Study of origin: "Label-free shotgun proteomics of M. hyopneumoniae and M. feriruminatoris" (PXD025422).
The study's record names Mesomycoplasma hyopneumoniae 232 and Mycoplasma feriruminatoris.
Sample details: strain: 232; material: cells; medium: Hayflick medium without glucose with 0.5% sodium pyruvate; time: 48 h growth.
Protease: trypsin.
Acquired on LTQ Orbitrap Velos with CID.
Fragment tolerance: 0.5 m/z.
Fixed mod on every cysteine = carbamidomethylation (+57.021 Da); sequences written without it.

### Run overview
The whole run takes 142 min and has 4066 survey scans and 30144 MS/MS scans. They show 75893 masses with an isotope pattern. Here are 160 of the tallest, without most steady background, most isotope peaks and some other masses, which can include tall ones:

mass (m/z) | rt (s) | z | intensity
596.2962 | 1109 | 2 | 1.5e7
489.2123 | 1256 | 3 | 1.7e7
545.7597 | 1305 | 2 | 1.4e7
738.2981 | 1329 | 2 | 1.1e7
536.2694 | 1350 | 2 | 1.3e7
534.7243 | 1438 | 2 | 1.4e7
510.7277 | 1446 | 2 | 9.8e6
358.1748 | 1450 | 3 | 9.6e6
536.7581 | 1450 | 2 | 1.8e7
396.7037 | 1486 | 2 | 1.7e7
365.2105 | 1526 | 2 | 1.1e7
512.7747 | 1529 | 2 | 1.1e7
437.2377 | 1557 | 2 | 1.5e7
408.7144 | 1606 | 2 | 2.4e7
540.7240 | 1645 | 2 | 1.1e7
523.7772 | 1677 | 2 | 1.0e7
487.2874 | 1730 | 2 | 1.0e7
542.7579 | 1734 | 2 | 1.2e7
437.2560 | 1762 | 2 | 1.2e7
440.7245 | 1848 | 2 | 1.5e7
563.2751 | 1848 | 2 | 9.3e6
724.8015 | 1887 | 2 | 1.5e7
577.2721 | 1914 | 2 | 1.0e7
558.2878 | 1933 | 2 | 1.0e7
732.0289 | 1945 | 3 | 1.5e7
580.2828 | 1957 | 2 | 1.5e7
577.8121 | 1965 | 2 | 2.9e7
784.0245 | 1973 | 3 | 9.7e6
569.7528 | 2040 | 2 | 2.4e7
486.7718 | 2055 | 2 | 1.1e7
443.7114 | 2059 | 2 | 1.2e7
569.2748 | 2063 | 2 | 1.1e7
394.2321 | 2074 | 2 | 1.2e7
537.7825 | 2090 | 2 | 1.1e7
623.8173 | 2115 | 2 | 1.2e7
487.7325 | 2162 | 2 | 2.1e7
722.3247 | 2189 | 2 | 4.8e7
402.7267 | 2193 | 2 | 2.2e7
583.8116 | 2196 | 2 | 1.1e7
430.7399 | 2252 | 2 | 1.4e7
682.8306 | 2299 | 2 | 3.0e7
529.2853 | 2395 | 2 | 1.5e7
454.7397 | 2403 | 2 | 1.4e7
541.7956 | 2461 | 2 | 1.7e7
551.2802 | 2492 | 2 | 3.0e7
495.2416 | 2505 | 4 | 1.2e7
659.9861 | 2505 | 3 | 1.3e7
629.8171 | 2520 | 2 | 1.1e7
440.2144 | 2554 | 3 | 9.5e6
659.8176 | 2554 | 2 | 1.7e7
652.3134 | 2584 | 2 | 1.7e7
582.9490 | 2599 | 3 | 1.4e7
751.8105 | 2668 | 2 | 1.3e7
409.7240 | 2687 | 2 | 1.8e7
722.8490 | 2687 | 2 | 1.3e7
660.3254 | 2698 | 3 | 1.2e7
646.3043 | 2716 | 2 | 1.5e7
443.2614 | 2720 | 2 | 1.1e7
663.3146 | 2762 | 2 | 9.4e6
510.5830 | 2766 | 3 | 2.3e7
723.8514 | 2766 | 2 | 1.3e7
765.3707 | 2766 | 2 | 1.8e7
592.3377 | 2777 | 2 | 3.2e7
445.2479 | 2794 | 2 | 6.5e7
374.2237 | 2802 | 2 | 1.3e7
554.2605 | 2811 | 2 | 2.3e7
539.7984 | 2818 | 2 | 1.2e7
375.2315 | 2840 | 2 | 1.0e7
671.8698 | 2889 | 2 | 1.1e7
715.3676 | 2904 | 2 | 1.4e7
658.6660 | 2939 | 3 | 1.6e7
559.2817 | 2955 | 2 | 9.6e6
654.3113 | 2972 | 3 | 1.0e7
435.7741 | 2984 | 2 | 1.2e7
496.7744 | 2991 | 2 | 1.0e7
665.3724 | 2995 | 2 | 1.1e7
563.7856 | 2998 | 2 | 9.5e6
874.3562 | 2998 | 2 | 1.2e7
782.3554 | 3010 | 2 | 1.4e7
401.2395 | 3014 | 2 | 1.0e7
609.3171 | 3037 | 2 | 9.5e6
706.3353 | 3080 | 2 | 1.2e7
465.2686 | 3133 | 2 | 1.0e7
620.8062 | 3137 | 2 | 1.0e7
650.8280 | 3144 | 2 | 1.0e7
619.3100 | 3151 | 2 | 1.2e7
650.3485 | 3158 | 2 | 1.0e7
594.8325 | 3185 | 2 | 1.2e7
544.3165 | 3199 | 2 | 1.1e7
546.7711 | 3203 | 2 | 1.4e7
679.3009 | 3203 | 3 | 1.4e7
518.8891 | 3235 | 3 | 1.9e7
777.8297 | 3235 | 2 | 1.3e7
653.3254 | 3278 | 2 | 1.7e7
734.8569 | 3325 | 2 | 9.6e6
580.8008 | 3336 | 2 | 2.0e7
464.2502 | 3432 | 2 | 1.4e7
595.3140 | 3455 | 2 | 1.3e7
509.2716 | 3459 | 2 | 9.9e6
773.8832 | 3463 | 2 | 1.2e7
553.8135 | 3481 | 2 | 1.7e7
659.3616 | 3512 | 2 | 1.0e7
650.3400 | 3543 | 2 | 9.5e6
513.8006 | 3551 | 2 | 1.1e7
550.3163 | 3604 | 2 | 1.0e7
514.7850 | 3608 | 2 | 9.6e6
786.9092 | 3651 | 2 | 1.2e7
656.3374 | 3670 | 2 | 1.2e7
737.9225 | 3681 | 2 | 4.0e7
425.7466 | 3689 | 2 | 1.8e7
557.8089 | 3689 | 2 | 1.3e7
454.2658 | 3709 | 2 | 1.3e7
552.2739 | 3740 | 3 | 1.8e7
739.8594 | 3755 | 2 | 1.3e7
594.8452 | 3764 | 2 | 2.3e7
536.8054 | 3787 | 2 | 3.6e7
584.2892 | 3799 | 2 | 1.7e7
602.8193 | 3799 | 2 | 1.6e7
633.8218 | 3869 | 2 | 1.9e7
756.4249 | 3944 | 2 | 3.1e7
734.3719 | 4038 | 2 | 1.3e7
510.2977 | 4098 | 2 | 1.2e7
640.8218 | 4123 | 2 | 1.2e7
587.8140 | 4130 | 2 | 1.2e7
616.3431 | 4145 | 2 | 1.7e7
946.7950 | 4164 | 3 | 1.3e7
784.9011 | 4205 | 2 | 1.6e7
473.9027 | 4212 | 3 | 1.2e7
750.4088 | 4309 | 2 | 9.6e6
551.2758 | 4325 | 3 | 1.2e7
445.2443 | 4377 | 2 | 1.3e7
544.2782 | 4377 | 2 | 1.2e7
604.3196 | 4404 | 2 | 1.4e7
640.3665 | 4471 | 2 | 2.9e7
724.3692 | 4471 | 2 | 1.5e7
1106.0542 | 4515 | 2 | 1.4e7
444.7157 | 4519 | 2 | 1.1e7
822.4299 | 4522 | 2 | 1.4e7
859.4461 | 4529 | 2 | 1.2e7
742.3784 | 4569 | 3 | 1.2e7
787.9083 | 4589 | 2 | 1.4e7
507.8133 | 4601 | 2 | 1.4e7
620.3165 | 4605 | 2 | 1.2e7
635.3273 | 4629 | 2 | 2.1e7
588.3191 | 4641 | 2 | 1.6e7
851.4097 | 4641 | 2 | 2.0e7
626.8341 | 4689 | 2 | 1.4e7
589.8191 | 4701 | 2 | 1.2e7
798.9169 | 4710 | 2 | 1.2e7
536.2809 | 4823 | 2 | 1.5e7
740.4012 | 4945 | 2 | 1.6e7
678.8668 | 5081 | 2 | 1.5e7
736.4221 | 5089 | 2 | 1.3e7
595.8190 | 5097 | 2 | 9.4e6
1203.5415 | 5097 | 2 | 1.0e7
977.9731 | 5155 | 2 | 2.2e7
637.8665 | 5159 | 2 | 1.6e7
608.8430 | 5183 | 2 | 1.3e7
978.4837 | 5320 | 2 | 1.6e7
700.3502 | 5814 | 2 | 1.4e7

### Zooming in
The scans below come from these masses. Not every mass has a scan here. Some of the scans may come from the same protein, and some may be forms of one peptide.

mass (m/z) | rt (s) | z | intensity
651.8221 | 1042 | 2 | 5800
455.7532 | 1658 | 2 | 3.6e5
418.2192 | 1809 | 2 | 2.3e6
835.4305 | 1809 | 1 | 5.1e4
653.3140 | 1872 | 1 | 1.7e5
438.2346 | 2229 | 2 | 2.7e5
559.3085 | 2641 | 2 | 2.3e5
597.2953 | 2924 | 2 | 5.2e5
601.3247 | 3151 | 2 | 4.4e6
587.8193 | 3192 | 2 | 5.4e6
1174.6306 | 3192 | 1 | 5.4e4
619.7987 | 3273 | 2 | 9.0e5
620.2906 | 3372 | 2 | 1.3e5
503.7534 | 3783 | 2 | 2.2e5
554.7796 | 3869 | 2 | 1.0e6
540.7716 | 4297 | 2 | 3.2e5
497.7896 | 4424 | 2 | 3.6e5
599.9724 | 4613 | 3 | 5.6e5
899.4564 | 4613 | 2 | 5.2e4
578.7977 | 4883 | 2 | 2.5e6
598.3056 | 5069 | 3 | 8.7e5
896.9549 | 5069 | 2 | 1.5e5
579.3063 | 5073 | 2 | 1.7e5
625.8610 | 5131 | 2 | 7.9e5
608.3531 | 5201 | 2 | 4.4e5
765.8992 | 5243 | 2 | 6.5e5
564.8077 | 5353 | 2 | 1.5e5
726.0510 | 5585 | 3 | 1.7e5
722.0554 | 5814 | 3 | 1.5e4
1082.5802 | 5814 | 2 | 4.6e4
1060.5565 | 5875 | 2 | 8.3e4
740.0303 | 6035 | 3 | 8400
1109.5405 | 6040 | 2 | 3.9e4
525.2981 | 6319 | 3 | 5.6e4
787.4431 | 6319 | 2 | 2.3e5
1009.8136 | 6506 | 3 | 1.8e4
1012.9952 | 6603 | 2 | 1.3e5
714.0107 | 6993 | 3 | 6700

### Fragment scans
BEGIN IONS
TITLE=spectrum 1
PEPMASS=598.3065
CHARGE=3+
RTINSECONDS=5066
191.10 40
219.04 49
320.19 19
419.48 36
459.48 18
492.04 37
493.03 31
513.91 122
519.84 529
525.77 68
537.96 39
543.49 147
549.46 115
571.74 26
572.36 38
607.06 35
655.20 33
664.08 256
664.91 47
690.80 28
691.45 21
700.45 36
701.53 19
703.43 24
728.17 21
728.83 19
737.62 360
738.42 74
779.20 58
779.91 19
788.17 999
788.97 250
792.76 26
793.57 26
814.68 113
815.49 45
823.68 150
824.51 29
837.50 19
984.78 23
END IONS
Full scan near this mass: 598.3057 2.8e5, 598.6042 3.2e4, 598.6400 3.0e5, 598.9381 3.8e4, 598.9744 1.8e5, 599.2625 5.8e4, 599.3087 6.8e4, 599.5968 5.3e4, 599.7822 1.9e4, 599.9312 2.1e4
Leading candidate: FATFNDIFHTNQPLK [secure, 99%]
Fragment assignments:
788.17: y13²⁺
519.84: y13-H2O³⁺
737.62: y12²⁺
664.08: y11²⁺
823.68: y14²⁺
543.49: y14-H2O³⁺
549.46: y9²⁺ or y14³⁺
814.68: y14-H2O²⁺ or b14-H2O²⁺
525.77: y13³⁺
219.04: b2
191.10: a2
700.45: y6
419.48: y7²⁺
607.06: y10²⁺
701.53: y6 13C
837.50: y7
320.19: b3

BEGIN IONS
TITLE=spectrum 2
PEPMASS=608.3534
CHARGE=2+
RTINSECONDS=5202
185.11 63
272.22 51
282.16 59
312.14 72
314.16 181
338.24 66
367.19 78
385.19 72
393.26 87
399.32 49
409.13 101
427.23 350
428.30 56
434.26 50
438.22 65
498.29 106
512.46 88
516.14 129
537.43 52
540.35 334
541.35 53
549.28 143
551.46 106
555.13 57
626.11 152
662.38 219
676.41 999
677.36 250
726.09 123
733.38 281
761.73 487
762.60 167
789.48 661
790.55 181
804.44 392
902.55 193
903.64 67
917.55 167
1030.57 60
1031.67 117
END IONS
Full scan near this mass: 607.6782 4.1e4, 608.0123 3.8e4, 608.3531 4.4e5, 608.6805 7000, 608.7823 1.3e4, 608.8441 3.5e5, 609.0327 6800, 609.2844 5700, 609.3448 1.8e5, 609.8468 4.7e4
Leading candidate: AIEIIAPDVFK [probable, 90%]
Fragment assignments:
676.41: y6
789.48: y7
427.23: b4
540.35: b5
677.36: y6 13C
902.55: y8
314.16: b3
790.55: y7 13C
1031.67: y9
409.13: b4-H2O
393.26: y3
903.64: y8 13C
185.11: b2
428.30: b4 13C
541.35: b5 13C
399.32: a4

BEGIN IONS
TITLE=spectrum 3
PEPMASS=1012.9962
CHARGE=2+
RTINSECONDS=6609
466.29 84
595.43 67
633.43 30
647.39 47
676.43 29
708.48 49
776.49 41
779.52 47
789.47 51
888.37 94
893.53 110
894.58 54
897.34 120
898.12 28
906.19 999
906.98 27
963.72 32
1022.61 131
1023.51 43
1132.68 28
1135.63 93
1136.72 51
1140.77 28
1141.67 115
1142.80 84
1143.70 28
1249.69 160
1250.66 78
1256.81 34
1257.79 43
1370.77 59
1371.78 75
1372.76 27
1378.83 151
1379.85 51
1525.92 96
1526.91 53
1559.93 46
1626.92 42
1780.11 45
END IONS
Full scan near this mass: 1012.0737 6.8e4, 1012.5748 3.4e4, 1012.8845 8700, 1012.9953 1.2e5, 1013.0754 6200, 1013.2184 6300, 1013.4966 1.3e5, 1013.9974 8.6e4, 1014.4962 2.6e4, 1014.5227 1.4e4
Leading candidate: VDPSTFENIENALEFATK [secure, 99%]
Fragment assignments:
906.19: y16²⁺
1249.69: y11
1378.83: y12
1022.61: y9
893.53: y8
1525.92: y13
1135.63: y10
466.29: y4
1250.66: y11 13C
595.43: y5
894.58: y8 13C
1526.91: y13 13C
1136.72: y10 13C
1379.85: y12 13C
708.48: y6
647.39: b6
779.52: y7
1559.93: b14
1023.51: y9 13C
1626.92: y14
776.49: b7
963.72: y17²⁺
1132.68: b10

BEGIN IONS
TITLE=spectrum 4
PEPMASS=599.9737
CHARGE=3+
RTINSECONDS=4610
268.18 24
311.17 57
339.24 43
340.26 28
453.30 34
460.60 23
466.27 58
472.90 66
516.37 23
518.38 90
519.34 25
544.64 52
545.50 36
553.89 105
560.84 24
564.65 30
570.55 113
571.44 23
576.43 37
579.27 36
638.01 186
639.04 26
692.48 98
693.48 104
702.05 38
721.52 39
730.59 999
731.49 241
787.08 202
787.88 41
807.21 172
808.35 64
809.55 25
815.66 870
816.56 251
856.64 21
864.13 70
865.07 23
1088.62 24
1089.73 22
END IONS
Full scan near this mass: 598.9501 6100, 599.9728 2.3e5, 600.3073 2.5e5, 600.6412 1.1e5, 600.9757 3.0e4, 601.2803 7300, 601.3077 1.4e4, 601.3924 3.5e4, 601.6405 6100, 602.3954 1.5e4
Leading candidate: APGIGQWGSHDLLQYR [secure, 99%]
Fragment assignments:
730.59: y12²⁺
815.66: y14²⁺
787.08: y13²⁺
638.01: y10²⁺
553.89: b11²⁺
692.48: y5
864.13: y15²⁺
472.90: y7²⁺
466.27: y3
339.24: b4
702.05: y11²⁺
579.27: y4
1088.62: y9
516.37: y8²⁺

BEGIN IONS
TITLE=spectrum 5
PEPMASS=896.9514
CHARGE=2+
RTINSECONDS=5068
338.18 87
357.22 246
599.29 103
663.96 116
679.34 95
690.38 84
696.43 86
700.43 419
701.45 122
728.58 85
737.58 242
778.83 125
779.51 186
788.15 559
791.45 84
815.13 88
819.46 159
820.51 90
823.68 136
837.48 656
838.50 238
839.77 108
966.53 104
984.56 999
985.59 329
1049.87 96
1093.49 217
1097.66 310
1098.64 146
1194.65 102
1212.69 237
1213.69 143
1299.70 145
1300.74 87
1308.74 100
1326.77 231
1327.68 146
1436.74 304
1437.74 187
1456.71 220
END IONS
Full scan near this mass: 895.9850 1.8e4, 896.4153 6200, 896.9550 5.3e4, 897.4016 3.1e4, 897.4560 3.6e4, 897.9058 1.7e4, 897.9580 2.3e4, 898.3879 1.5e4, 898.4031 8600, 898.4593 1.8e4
The same neutral mass as scan 1, at another charge and at about the same time. Shared peaks include that scan's y6, y7, y11²⁺, y12²⁺, y13²⁺ and y14²⁺.
Leading candidate: FATFNDIFHTNQPLK [secure, 99%]
Fragment assignments:
984.56: y8
837.48: y7
788.15: y13²⁺
700.43: y6
985.59: y8 13C
1097.66: y9
1436.74: b12
357.22: y3
737.58: y12²⁺
838.50: y7 13C
1212.69: y10
1326.77: y11
1456.71: y12-NH3
1093.49: b9
1437.74: b12 13C
819.46: y7-H2O
1327.68: y11 13C
1098.64: y9 13C
1213.69: y10 13C
823.68: y14²⁺
701.45: y6 13C
663.96: y11²⁺
966.53: y8-H2O
599.29: y5
1194.65: b10 or y10-H2O
1308.74: y11-H2O or b11
679.34: b6-NH3
696.43: b6
728.58: y12-H2O²⁺
791.45: b7-H2O

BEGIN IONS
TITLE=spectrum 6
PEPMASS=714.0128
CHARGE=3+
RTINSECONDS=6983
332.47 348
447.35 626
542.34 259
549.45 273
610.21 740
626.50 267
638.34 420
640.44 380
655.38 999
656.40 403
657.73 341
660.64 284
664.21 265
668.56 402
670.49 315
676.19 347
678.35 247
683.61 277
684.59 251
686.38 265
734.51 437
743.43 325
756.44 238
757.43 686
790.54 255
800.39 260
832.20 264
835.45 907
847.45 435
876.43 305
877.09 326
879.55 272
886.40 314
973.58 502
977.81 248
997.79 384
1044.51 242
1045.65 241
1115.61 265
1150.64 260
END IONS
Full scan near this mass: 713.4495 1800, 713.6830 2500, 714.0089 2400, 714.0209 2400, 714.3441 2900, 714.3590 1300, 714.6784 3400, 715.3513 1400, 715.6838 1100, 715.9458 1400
Leading candidate: none found

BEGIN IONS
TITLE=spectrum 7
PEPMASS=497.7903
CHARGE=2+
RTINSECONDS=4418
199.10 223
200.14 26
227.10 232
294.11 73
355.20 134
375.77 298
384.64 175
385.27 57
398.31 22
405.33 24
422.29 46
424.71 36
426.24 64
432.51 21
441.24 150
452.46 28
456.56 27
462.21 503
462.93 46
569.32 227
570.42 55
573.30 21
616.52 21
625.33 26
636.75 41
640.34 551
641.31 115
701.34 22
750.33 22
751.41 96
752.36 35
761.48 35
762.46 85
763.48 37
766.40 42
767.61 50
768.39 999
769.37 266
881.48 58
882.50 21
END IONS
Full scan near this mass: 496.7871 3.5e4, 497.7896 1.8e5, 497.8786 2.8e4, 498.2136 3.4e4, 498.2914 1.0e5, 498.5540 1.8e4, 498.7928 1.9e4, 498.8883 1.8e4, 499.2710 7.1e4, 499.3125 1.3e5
Leading candidate: ILQAFQFK [secure, 99%]
Fragment assignments:
768.39: y6
640.34: y5
769.37: y6 13C
227.10: b2
569.32: y4
199.10: a2
384.64: y6²⁺
441.24: y7²⁺
355.20: b3
641.31: y5 13C
751.41: y6-NH3
294.11: y2
426.24: b4
881.48: y7
570.42: y4 13C
422.29: y3
752.36: y6-NH3 13C
701.34: b6
398.31: a4
882.50: y7 13C
573.30: b5

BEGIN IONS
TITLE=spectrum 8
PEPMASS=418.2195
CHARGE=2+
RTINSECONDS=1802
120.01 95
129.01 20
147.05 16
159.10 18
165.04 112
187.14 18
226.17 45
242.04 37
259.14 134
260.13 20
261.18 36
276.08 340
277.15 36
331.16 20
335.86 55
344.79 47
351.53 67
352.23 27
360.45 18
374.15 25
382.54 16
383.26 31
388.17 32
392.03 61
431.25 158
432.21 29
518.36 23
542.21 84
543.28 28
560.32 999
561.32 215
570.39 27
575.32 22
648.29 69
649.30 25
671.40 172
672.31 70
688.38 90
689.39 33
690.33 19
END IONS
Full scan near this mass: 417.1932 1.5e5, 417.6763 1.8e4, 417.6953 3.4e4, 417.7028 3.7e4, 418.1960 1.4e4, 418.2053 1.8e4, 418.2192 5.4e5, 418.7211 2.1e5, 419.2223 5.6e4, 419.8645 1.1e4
Leading candidate: FQEGLNK [secure, 99%]
Fragment assignments:
560.32: y5
276.08: b2
561.32: y5 13C
671.40: b6-H2O or y6-NH3
431.25: y4
259.14: b2-NH3
688.38: y6
542.21: y5-H2O
344.79: y6²⁺
261.18: y2
388.17: b3-NH3
432.21: y4 13C
374.15: y3
575.32: b5

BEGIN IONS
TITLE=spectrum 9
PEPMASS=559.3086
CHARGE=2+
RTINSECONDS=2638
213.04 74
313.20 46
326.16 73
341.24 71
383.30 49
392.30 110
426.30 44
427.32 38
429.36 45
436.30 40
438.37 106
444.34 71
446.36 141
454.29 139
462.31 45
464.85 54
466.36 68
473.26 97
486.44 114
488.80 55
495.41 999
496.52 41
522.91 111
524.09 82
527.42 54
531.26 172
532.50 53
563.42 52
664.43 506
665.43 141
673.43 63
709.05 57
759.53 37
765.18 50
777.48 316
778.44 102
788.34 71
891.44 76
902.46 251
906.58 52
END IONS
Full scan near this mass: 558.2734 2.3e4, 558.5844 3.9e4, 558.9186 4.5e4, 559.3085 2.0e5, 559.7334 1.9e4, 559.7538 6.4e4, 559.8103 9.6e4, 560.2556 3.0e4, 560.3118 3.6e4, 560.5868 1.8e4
Leading candidate: no reliable match

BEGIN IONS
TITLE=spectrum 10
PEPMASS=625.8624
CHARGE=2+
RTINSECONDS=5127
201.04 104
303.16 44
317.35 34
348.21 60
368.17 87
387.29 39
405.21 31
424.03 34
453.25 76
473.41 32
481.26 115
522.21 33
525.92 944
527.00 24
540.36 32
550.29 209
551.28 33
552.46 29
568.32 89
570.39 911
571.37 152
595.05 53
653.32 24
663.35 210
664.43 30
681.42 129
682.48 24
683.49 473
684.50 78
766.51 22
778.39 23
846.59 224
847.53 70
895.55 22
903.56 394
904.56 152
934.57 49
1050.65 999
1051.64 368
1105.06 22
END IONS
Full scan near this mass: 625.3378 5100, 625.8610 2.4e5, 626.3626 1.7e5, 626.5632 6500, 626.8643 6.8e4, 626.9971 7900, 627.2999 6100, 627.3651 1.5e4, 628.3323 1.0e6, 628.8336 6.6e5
Leading candidate: TVFGYIPGVGIK [secure, 99%]
Fragment assignments:
1050.65: y10
525.92: y10²⁺
570.39: y6
683.49: y7
903.56: y9
1051.64: y10 13C
846.59: y8
663.35: b6-H2O
550.29: b5-H2O
904.56: y9 13C
571.37: y6 13C
681.42: b6
201.04: b2
568.32: b5
684.50: y7 13C
847.53: y8 13C
348.21: b3
934.57: b9
387.29: b4-H2O
317.35: y3
424.03: y8²⁺
473.41: y5
540.36: a5
405.21: b4
664.43: b6-H2O 13C
653.32: a6
682.48: b6 13C
778.39: b7

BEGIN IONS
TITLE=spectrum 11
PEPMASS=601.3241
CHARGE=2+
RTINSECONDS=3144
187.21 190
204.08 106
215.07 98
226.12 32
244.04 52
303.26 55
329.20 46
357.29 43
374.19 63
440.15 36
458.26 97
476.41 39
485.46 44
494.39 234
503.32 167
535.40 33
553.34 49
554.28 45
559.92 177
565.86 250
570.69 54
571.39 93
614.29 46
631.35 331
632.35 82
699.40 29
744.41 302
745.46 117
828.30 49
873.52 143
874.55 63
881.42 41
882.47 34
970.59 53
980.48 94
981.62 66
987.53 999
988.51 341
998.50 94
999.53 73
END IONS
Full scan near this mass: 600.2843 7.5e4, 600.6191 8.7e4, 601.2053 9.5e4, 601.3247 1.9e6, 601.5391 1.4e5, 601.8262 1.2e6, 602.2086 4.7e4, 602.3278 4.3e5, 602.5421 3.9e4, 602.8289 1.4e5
Leading candidate: TINEIQEAVGK [secure, 99%]
Fragment assignments:
987.53: y9
988.51: y9 13C
631.35: y6
744.41: y7
494.39: y9²⁺
187.21: a2 or y2-NH3
503.32: y5
873.52: y8
745.46: y7 13C
204.08: y2
215.07: b2
458.26: b4
980.48: b9-H2O
998.50: b9
571.39: b5
632.35: y6 13C
999.53: b9 13C
874.55: y8 13C
374.19: y4
303.26: y3
553.34: b5-H2O
828.30: b7
614.29: y6-NH3
329.20: b3
357.29: y4-NH3
881.42: b8-H2O
440.15: b4-H2O
699.40: b6

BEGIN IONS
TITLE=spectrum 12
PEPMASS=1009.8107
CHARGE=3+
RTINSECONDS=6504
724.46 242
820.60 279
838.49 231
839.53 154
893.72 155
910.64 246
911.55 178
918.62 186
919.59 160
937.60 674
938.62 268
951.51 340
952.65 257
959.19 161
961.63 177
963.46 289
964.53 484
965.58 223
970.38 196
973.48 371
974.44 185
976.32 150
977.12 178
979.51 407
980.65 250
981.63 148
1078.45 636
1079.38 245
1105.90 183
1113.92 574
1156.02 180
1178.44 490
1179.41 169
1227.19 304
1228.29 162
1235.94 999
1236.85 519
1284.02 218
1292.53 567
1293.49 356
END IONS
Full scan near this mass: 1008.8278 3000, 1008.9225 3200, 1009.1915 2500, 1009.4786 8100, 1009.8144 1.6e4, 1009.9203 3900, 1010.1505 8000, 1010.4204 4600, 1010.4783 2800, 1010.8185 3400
Leading candidate: EDAQLDEATEN(deam)ATIFDLDYSQIIFHK [uncertain, 50%] or EDAQLDEATENATIFDLDYSQ(deam)IIFHK [outside chance, 35%] or another sequence or form [outside chance, 15%]
Fragment assignments, taking the likeliest candidate:
1235.94: y21²⁺
1078.45: b19²⁺ or y18²⁺
1113.92: y19²⁺
1292.53: y22²⁺
1178.44: y20²⁺
973.48: b9
963.46: y16²⁺
974.44: b9 13C

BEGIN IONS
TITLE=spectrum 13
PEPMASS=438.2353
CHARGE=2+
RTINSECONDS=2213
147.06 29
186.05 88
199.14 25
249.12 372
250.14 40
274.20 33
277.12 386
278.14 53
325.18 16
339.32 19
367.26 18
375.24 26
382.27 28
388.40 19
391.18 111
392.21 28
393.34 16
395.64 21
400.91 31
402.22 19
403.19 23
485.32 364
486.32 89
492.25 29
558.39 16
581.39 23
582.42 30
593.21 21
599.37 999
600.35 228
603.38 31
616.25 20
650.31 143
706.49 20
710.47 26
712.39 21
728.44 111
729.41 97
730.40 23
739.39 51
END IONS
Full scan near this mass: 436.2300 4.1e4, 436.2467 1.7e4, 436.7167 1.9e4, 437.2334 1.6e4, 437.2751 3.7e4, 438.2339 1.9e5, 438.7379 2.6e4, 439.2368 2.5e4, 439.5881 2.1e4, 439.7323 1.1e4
Leading candidate: FENPQIK [secure, 99%]
Fragment assignments:
599.37: y5
277.12: b2
249.12: a2
485.32: y4
600.35: y5 13C
391.18: b3
728.44: y6
729.41: b6
486.32: y4 13C
582.42: y5-NH3
147.06: y1
392.21: b3 13C
710.47: y6-H2O
730.40: b6 13C
581.39: y5-H2O
712.39: b6-NH3
616.25: b5

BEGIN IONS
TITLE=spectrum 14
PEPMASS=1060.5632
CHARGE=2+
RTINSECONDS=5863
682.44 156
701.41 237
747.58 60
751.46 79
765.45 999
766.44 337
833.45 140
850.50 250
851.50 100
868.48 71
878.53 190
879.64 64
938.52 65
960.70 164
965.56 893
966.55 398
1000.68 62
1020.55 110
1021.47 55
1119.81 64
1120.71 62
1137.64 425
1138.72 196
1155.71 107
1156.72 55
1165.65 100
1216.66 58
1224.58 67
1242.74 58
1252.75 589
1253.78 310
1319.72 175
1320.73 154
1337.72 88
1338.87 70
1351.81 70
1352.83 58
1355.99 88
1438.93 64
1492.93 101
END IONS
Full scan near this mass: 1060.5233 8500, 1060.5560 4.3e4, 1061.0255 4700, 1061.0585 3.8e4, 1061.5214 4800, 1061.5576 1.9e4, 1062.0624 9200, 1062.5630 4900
Leading candidate: unknown

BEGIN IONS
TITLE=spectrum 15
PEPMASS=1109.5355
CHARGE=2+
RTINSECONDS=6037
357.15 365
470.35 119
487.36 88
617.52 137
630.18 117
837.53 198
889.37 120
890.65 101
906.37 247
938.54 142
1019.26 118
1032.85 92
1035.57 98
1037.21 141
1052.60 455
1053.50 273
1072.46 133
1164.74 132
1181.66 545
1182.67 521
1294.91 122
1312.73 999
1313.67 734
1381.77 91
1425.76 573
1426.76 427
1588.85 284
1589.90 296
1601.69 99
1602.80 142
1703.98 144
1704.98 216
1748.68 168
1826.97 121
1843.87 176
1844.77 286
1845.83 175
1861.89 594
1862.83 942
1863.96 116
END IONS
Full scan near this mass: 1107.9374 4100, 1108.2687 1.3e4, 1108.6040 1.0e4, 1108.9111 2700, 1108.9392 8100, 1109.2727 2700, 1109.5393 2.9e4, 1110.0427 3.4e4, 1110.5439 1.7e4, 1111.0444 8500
Leading candidate: LTDNADYLMENTGYFIPLK [secure, 99%]
Fragment assignments:
1312.73: y11
1313.67: y11 13C
1861.89: b16
1425.76: y12
1181.66: y10
1052.60: y9
1426.76: y12 13C
357.15: y3
1589.90: y13 13C
1844.77: b16-NH3
1588.85: y13
1053.50: y9 13C
906.37: b8
837.53: y7
1843.87: b16-H2O
1845.83: b16-NH3 13C
1748.68: b15
1703.98: y14
938.54: y8
617.52: y5
889.37: b8-NH3
470.35: y4
630.18: b6
1601.69: b14
1035.57: y9-NH3
487.36: a5

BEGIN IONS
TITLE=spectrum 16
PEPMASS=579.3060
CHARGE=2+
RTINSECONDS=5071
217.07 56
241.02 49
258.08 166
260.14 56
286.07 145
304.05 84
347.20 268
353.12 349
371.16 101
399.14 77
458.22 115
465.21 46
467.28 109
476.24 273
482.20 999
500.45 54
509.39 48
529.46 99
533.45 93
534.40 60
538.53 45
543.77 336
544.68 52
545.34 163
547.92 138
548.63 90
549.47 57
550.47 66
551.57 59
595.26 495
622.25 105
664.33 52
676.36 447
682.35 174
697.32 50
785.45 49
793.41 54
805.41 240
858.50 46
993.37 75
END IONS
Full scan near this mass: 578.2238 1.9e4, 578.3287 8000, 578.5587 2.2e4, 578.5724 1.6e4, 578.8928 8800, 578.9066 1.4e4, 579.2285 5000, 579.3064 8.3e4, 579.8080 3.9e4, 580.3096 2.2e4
Leading candidate: (pyro)-QLQEISESLK [secure, 99%]
Fragment assignments:
482.20: b4
595.26: b5
676.36: y6
353.12: b3
476.24: y4
347.20: y3
805.41: y7
682.35: b6
545.34: y5-H2O
458.22: y4-H2O or y8-H2O²⁺
467.28: y8²⁺
993.37: b9-H2O
260.14: y2
793.41: b7-H2O
664.33: b6-H2O
465.21: b4-NH3

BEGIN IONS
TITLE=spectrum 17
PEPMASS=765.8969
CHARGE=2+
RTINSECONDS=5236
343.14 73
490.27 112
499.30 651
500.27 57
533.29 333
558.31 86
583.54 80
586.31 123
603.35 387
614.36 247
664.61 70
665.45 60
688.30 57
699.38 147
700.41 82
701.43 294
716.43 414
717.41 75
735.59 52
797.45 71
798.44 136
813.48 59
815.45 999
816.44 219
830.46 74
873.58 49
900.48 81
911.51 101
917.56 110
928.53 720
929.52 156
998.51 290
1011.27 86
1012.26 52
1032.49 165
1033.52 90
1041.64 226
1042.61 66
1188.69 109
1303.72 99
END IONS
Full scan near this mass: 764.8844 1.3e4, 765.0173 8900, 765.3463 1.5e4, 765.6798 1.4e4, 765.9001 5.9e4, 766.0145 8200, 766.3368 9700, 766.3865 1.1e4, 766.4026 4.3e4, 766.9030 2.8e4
Leading candidate: NLDFLINSDPNLR [secure, 99%]
Fragment assignments:
815.45: y7
928.53: y8
499.30: y4
716.43: b6
603.35: b5
701.43: y6
614.36: y5
1041.64: y9
816.44: y7 13C
1032.49: b9
929.52: y8 13C
699.38: b6-NH3
798.44: y7-NH3
586.31: b5-NH3
490.27: b4
917.56: b8
1188.69: y10
911.51: y8-NH3
1303.72: y11
1033.52: b9 13C
700.41: b6-NH3 13C
900.48: b8-NH3
717.41: b6 13C
830.46: b7
343.14: b3
797.45: y7-H2O
1042.61: y9 13C
813.48: b7-NH3
500.27: y4 13C

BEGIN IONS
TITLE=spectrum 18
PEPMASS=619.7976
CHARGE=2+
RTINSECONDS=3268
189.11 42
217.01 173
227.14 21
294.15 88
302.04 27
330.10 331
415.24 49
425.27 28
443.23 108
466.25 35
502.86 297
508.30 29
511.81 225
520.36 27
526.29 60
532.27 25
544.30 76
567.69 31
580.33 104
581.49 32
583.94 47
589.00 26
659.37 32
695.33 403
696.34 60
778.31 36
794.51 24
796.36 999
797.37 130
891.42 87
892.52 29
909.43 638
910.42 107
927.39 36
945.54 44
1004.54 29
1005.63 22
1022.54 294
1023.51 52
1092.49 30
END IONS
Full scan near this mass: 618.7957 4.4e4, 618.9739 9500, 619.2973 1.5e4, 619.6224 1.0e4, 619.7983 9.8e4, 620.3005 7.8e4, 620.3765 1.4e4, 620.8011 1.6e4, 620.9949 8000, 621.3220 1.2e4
Leading candidate: SEILTDNGDFK [secure, 99%]
Fragment assignments:
796.36: y7
909.43: y8
695.33: y6
330.10: b3
502.86: y9-H2O²⁺
1022.54: y9
511.81: y9²⁺
217.01: b2
797.37: y7 13C
443.23: b4
910.42: y8 13C
580.33: y5
294.15: y2
891.42: y8-H2O
544.30: b5
526.29: b5-H2O
696.34: y6 13C
1023.51: y9 13C
415.24: a4
945.54: b9
189.11: a2
778.31: y7-H2O
927.39: b9-H2O
466.25: y4
659.37: b6
581.49: y5 13C
1092.49: b10
1004.54: y9-H2O
892.52: y8-H2O 13C
425.27: b4-H2O
302.04: a3
1005.63: y9-H2O 13C

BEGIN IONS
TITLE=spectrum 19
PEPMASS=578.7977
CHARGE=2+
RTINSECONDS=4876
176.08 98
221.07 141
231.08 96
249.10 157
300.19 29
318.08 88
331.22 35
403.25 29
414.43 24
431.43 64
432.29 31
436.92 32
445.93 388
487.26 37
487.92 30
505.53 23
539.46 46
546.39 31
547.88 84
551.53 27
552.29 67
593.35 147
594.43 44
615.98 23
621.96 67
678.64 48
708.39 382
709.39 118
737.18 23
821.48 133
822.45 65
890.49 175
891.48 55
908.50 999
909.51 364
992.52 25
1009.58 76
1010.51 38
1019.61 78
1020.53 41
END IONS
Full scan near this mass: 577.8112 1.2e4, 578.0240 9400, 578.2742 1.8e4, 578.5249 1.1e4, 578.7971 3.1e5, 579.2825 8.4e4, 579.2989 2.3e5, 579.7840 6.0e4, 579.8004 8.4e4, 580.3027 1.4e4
Leading candidate: FTSLDFDALK [secure, 99%]
Fragment assignments:
908.50: y8
445.93: y8-H2O²⁺
708.39: y6
909.51: y8 13C
890.49: y8-H2O
249.10: b2
593.35: y5
221.07: a2
821.48: y7
709.39: y6 13C
231.08: b2-H2O
318.08: b3-H2O
1009.58: y9
822.45: y7 13C
594.43: y5 13C
1010.51: b9
331.22: y3
546.39: b5-H2O
505.53: y9²⁺

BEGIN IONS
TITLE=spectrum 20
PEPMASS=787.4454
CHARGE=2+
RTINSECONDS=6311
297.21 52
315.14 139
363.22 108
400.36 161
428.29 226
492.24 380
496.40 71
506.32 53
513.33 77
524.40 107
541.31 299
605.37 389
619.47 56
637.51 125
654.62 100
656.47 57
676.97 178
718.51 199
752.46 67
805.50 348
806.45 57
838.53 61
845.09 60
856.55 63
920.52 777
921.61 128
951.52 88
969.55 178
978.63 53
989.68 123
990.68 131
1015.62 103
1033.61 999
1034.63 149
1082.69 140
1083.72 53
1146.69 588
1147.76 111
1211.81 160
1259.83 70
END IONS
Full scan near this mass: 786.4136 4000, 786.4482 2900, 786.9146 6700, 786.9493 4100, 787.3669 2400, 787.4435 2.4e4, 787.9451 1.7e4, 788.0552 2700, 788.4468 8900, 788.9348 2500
Leading candidate: ISNIILDSLIESTR [secure, 99%]
Fragment assignments:
1033.61: y9
920.52: y8
1146.69: y10
605.37: y5
492.24: y4
805.50: y7
541.31: b5
428.29: b4
718.51: y6
969.55: b9
400.36: a4
1211.81: b11
1034.63: y9 13C
1082.69: b10
315.14: b3
921.61: y8 13C
637.51: b6-NH3
1147.76: y10 13C
363.22: y3
524.40: b5-NH3
1015.62: y9-H2O
654.62: b6
951.52: b9-H2O
513.33: a5
1259.83: y11
752.46: b7-NH3
856.55: b8
838.53: b8-H2O
806.45: y7 13C
1083.72: b10 13C
297.21: b3-H2O

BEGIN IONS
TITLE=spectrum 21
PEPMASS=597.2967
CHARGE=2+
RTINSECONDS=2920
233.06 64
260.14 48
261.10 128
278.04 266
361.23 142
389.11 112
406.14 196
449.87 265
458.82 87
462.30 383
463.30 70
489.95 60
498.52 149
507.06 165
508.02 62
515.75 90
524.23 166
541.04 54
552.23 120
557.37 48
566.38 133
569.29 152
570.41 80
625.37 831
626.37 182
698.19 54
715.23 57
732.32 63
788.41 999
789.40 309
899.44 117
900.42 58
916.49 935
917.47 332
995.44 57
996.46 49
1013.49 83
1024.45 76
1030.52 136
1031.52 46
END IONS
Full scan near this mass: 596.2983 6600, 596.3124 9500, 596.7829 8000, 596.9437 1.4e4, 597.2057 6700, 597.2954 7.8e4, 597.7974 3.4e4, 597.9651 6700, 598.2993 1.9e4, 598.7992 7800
Leading candidate: YNQYYTTIK [secure, 99%]
Fragment assignments:
788.41: y6
916.49: y7
625.37: y5
462.30: y4
917.47: y7 13C
789.40: y6 13C
278.04: b2
449.87: y7-H2O²⁺
406.14: b3
626.37: y5 13C
569.29: b4
361.23: y3
1030.52: y8
261.10: b2-NH3
552.23: b4-NH3
899.44: y7-NH3
389.11: b3-NH3
515.75: y8²⁺
458.82: y7²⁺
1013.49: y8-NH3
463.30: y4 13C
732.32: b5
900.42: y7-NH3 13C
715.23: b5-NH3
1031.52: y8 13C

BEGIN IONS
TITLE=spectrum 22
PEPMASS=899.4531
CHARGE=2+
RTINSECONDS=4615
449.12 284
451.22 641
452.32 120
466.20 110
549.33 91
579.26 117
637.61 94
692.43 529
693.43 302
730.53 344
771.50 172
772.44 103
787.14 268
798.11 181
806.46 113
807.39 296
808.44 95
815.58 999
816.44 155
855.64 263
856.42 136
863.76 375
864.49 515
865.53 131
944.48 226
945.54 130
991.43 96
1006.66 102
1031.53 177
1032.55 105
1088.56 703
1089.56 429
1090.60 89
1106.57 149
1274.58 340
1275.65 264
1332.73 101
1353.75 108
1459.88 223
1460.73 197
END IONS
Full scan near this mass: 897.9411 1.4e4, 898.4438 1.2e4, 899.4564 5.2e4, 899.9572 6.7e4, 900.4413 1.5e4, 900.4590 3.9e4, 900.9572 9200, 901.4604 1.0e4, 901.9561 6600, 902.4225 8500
Same neutral mass as scan 4, in a different charge state and at about the same time. Shared peaks include that scan's y3, y4, y5, y9, y12²⁺, y13²⁺, y14²⁺ and y15²⁺.
Leading candidate: APGIGQWGSHDLLQYR [secure, 99%]
Fragment assignments:
815.58: y14²⁺
1088.56: y9
692.43: y5
1089.56: y9 13C
863.76: y15²⁺
730.53: y12²⁺
1274.58: y10
693.43: y5 13C
807.39: y6
787.14: y13²⁺
1275.65: y10 13C
944.48: y7
1031.53: y8
1106.57: b11
945.54: y7 13C
579.26: y4
806.46: y14-H2O²⁺
466.20: y3
1032.55: y8 13C
1332.73: b13
991.43: b10
808.44: y6 13C

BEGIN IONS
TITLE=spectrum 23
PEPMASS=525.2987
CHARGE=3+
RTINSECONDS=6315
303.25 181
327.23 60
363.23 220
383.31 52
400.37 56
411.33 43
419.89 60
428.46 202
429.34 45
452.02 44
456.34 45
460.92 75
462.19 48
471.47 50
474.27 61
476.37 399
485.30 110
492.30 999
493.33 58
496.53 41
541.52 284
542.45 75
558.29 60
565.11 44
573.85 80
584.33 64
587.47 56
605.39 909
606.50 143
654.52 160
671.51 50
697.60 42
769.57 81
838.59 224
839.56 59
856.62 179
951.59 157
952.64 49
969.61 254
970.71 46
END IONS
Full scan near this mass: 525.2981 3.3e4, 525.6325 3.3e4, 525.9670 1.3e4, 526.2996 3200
Same neutral mass as scan 20, in a different charge state and at about the same time. Recurring here: that scan's b4, b5, b6, b8, b9, y3, y4 and y5.
Leading candidate: ISNIILDSLIESTR [secure, 99%]
Fragment assignments:
492.30: y4
605.39: y5
476.37: b9-H2O²⁺
541.52: b5
969.61: b9
838.59: b8-H2O
363.23: y3
428.46: b4
303.25: y5²⁺
856.62: b8
654.52: b6
951.59: b9-H2O
485.30: b9²⁺
769.57: b7
573.85: y10²⁺
460.92: y8²⁺
542.45: b5 13C
474.27: y4-H2O
419.89: b8-H2O²⁺
493.33: y4 13C
587.47: y5-H2O
400.37: a4
970.71: b9 13C
429.34: b4 13C
411.33: b4-NH3

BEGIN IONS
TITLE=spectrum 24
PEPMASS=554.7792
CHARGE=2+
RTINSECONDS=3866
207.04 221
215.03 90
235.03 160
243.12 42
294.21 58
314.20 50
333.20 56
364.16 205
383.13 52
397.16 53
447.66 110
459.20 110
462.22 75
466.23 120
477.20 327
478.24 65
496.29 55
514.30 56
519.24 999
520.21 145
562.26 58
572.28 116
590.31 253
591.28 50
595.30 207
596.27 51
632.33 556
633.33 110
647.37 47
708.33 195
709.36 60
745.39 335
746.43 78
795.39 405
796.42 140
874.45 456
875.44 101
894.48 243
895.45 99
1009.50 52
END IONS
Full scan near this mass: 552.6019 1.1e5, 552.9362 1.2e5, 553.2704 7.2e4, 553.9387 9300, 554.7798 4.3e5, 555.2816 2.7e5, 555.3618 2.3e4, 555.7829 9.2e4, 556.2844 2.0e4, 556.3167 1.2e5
Leading candidate: SFELIGEDAK [secure, 99%]
Fragment assignments:
519.24: y5
632.33: y6
874.45: y8
745.39: y7
477.20: b4
590.31: b5
207.04: a2
364.16: b3
235.03: b2
520.21: y5 13C
572.28: b5-H2O
633.33: y6 13C
459.20: b4-H2O
875.44: y8 13C
746.43: y7 13C
462.22: y4
478.24: b4 13C
562.26: a5
333.20: y3
591.28: b5 13C
647.37: b6

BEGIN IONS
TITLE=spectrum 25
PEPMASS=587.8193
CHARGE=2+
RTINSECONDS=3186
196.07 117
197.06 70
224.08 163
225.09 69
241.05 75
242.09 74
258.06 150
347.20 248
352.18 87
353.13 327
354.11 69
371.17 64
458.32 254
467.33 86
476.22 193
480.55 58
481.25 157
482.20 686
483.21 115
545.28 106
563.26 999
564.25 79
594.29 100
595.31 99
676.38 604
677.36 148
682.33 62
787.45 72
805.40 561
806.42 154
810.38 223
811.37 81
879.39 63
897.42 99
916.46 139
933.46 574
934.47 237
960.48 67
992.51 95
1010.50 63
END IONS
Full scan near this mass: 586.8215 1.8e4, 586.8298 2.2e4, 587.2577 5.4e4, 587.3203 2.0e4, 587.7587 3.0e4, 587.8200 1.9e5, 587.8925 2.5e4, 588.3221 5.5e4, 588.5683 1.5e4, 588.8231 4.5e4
Against scan 16, this peptide measures about 17.03 Da heavier. Shared peaks include that scan's y3, y4, y6, y7 and y8²⁺.
Leading candidate: QLQEISESLK [secure, 99%]
Fragment assignments:
563.26: y5
482.20: b4-NH3
676.38: y6
933.46: y8
805.40: y7
353.13: b3-NH3
458.32: y4-H2O or y8-H2O²⁺
347.20: y3
934.47: y8 13C
810.38: b7-H2O
476.22: y4
224.08: b2-H2O
481.25: b4-H2O
806.42: y7 13C
677.36: y6 13C
916.46: y8-NH3
483.21: b4-NH3 13C
545.28: y5-H2O
594.29: b5-H2O
897.42: b8-H2O
352.18: b3-H2O
467.33: y8²⁺
564.25: y5 13C
787.45: y7-H2O
354.11: b3-NH3 13C
1010.50: b9-H2O
682.33: b6-NH3

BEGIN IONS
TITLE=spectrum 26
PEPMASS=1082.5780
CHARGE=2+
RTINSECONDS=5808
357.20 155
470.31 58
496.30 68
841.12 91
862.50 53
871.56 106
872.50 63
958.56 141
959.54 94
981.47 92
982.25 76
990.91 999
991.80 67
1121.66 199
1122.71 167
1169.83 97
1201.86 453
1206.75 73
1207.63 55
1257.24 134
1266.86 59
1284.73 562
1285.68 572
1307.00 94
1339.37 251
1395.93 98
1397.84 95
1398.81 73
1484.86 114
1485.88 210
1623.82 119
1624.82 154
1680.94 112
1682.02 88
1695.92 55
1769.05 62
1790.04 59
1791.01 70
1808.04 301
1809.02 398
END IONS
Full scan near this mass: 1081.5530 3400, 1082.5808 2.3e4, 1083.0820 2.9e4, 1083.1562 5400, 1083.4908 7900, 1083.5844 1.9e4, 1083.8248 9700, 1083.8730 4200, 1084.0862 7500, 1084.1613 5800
Leading candidate: ALPDSPVSIYYSGGSSLIPIK [secure, 99%]
Fragment assignments:
990.91: y19²⁺
1285.68: y12 13C
1284.73: y12
1809.02: b18 13C
1808.04: b18
1121.66: y11
1122.71: y11 13C
357.20: y3
958.56: y10
1484.86: y14
1680.94: y16
871.56: y9
1397.84: y13
959.54: y10 13C
981.47: y19-H2O²⁺
841.12: y16²⁺
1682.02: y16 13C
1206.75: b11
1398.81: y13 13C
1791.01: b18-NH3
872.50: y9 13C
1266.86: y12-H2O
1790.04: b18-H2O
470.31: y4
1207.63: b11 13C
862.50: b9-H2O

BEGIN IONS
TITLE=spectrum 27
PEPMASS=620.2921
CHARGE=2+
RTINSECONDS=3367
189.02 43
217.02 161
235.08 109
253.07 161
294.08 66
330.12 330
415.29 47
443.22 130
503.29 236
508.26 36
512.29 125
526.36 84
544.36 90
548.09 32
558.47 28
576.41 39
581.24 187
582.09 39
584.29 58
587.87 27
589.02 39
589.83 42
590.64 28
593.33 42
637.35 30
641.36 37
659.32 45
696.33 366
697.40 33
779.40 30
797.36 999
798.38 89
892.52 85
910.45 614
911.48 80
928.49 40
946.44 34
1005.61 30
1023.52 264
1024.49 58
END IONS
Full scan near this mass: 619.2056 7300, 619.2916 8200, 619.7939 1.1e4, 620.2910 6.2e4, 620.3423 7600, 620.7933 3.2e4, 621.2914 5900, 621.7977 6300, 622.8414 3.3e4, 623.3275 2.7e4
Against scan 18, this peptide measures about 0.99 Da heavier. Recurring here: scan 18's b2, b3, b4, b5, b6, y2 and y9²⁺.
Leading candidate: SEILTDN(deam)GDFK [probable, 90%]
Fragment assignments:
797.36: y7
910.45: y8
696.33: y6
330.12: b3
1023.52: y9
503.29: y9-H2O²⁺
581.24: y5
217.02: b2
443.22: b4
512.29: y9²⁺
544.36: b5
798.38: y7 13C
526.36: b5-H2O
911.48: y8 13C
294.08: y2
1024.49: y9 13C
415.29: a4
659.32: b6
189.02: a2
928.49: b9-H2O
582.09: y5 13C
641.36: b6-H2O
946.44: b9
697.40: y6 13C
1005.61: y9-H2O
779.40: y7-H2O

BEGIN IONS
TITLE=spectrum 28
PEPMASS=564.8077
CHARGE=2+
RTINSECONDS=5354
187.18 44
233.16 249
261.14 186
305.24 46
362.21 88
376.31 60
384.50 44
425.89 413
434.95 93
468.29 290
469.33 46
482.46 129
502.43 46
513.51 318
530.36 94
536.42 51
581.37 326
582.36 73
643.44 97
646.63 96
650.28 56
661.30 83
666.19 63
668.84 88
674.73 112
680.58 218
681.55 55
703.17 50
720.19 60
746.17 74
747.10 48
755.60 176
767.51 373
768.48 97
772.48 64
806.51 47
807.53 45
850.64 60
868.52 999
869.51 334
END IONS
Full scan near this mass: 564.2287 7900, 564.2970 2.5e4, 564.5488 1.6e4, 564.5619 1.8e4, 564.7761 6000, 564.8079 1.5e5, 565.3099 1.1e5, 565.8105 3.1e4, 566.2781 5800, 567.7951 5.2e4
Leading candidate: FLTWLYTGK [secure, 99%]
Fragment assignments:
868.52: y7
425.89: y7-H2O²⁺
767.51: y6
869.51: y7 13C
581.37: y5
468.29: y4
233.16: a2
261.14: b2
482.46: y8-H2O²⁺
768.48: y6 13C
643.44: b5-H2O
530.36: b4-H2O
434.95: y7²⁺
362.21: b3
661.30: b5
582.36: y5 13C
806.51: b6-H2O
469.33: y4 13C
305.24: y3
187.18: y2-NH3

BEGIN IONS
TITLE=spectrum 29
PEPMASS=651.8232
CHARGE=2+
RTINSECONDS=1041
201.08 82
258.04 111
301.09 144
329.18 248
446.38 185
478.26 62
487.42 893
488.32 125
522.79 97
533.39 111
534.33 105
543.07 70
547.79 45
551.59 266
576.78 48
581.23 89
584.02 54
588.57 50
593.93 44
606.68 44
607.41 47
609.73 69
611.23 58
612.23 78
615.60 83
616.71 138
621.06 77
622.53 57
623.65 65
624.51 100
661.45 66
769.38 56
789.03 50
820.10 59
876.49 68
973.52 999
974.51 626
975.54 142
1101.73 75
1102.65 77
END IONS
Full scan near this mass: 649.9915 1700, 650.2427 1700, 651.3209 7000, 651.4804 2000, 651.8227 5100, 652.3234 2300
Leading candidate: no reliable match

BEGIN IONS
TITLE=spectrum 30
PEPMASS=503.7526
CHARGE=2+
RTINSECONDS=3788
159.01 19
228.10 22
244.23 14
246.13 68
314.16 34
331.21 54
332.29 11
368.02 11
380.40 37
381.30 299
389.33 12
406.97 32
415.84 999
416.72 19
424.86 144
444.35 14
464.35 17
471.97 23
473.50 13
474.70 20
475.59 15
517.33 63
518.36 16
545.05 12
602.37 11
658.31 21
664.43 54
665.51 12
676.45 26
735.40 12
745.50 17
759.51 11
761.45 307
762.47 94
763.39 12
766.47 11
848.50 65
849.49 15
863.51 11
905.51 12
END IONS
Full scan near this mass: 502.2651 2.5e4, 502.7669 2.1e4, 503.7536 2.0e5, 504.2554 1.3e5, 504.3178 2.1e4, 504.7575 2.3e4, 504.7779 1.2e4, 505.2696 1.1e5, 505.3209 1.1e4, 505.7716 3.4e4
Leading candidate: TGSPFWSPK [secure, 99%]
Fragment assignments:
415.84: y7-H2O²⁺
761.45: y6
381.30: y6²⁺
424.86: y7²⁺
762.47: y6 13C
246.13: b3
848.50: y7
517.33: y4
331.21: y3
664.43: y5
314.16: y3-NH3
676.45: b6
228.10: b3-H2O
658.31: b6-H2O
518.36: y4 13C
849.49: y7 13C
244.23: y2
665.51: y5 13C

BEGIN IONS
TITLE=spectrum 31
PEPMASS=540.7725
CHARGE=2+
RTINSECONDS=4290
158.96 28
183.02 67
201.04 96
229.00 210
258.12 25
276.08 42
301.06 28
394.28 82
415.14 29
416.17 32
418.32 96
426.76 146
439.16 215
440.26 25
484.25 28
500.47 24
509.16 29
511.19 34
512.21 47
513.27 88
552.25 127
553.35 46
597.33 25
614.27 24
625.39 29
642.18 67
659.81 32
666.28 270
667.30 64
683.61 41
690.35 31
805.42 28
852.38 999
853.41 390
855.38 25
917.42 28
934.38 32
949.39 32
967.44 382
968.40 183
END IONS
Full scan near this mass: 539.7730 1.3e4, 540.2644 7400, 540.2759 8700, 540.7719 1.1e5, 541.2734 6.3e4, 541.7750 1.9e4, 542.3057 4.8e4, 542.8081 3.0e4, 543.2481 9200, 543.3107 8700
Leading candidate: IDWNLYEK [secure, 99%]
Fragment assignments:
852.38: y6
853.41: y6 13C
967.44: y7
666.28: y5
439.16: y3
229.00: b2
968.40: y7 13C
426.76: y6²⁺
552.25: y4
201.04: a2
642.18: b5
667.30: y5 13C
512.21: b4-NH3
553.35: y4 13C
276.08: y2
511.19: b4-H2O
949.39: y7-H2O
934.38: b7
415.14: b3
625.39: b5-NH3
917.42: b7-NH3
158.96: imm W
805.42: b6
484.25: y7²⁺
440.26: y3 13C
258.12: y2-H2O
614.27: a5

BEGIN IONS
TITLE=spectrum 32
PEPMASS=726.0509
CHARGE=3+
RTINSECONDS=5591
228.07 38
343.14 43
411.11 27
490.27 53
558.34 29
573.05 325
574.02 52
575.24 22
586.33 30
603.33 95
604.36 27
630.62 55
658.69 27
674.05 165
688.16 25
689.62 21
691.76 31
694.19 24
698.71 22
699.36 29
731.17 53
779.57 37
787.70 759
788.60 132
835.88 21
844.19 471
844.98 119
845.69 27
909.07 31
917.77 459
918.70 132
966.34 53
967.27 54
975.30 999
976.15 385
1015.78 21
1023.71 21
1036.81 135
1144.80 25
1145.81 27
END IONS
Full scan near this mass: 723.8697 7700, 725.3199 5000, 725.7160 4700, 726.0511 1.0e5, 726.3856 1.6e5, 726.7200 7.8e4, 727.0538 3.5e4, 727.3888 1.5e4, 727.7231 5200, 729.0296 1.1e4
Compared with scan 17, this peptide measures about 645.35 Da heavier. Shared peaks include scan 17's b3, b4 and b5. Shifted by that mass: scan 17's y4 to 1144.80 (y9 here).
Leading candidate: NLDFLINSDPNLRQEFIK [secure, 99%]
Fragment assignments:
975.30: y16²⁺
787.70: y13²⁺
844.19: y14²⁺
917.77: y15²⁺
573.05: y9²⁺
674.05: y11²⁺
603.33: b5
630.62: y10²⁺
490.27: b4
731.17: y12²⁺
343.14: b3
228.07: b2
586.33: b5-NH3
699.36: b6-NH3
604.36: b5 13C
1144.80: y9
1015.78: b17²⁺

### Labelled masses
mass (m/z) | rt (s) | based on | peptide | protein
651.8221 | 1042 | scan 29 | no label | -
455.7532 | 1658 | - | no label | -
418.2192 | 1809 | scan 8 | FQEGLNK | mhp232
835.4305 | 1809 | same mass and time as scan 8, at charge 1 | FQEGLNK | mhp232
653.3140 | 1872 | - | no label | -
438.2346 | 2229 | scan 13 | FENPQIK | mhp390
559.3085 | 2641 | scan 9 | no label | -
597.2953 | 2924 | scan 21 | YNQYYTTIK | mhp390
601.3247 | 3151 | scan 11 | TINEIQEAVGK | mhp232
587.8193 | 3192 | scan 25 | QLQEISESLK | mhp232
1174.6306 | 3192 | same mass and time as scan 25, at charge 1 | QLQEISESLK | mhp232
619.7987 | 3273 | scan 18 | SEILTDNGDFK | mhp390
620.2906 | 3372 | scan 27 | SEILTDN(deam)GDFK | mhp390
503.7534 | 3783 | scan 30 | TGSPFWSPK | mhp390
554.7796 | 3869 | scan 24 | SFELIGEDAK | mhp390
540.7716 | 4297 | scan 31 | IDWNLYEK | mhp390
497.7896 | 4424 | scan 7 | ILQAFQFK | mhp390
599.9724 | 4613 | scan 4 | APGIGQWGSHDLLQYR | mhp390
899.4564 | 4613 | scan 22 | APGIGQWGSHDLLQYR | mhp390
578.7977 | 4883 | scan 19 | FTSLDFDALK | mhp232
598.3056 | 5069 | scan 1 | FATFNDIFHTNQPLK | mhp390
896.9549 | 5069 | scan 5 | FATFNDIFHTNQPLK | mhp390
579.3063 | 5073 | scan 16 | (pyro)-QLQEISESLK | mhp232
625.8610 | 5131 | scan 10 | TVFGYIPGVGIK | mhp390
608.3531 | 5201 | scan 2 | AIEIIAPDVFK | mhp390
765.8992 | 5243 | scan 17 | NLDFLINSDPNLR | mhp390
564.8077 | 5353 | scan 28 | FLTWLYTGK | mhp390
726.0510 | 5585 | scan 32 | NLDFLINSDPNLRQEFIK | mhp390
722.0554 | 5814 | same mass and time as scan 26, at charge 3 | ALPDSPVSIYYSGGSSLIPIK | mhp390
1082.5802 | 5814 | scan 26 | ALPDSPVSIYYSGGSSLIPIK | mhp390
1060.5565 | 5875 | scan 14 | no label | -
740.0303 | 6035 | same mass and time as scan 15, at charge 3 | LTDNADYLMENTGYFIPLK | mhp390
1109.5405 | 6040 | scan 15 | LTDNADYLMENTGYFIPLK | mhp390
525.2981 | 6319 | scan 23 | ISNIILDSLIESTR | mhp390
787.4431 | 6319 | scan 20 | ISNIILDSLIESTR | mhp390
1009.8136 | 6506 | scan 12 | EDAQLDEATEN(deam)ATIFDLDYSQIIFHK (uncertain) | mhp390
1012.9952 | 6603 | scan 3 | VDPSTFENIENALEFATK | mhp390
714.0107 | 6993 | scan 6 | no label | -

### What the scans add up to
- Scans 1, 2, 3, 4, 5, 7, 10, 12, 13, 15, 17, 18, 20, 21, 22, 23, 24, 26, 27, 28, 30, 31 and 32: 19 peptides of Lipoprotein B (mhp390, Q600R4, Mesomycoplasma hyopneumoniae). These scans cover residues 218-228, 232-249, 258-283, 289-297, 300-317, 339-346, 350-377, 400-435, 448-456, 463-481, 496-504, 513-522, 524-531, 557-567 and 571-591 of its 604 residues.
- Scans 8, 11, 16, 19 and 25: 4 peptides of Uncharacterized protein (mhp232, Q601H0, Mesomycoplasma hyopneumoniae). These scans cover residues 48-58, 67-83 and 102-111 of its 140 residues.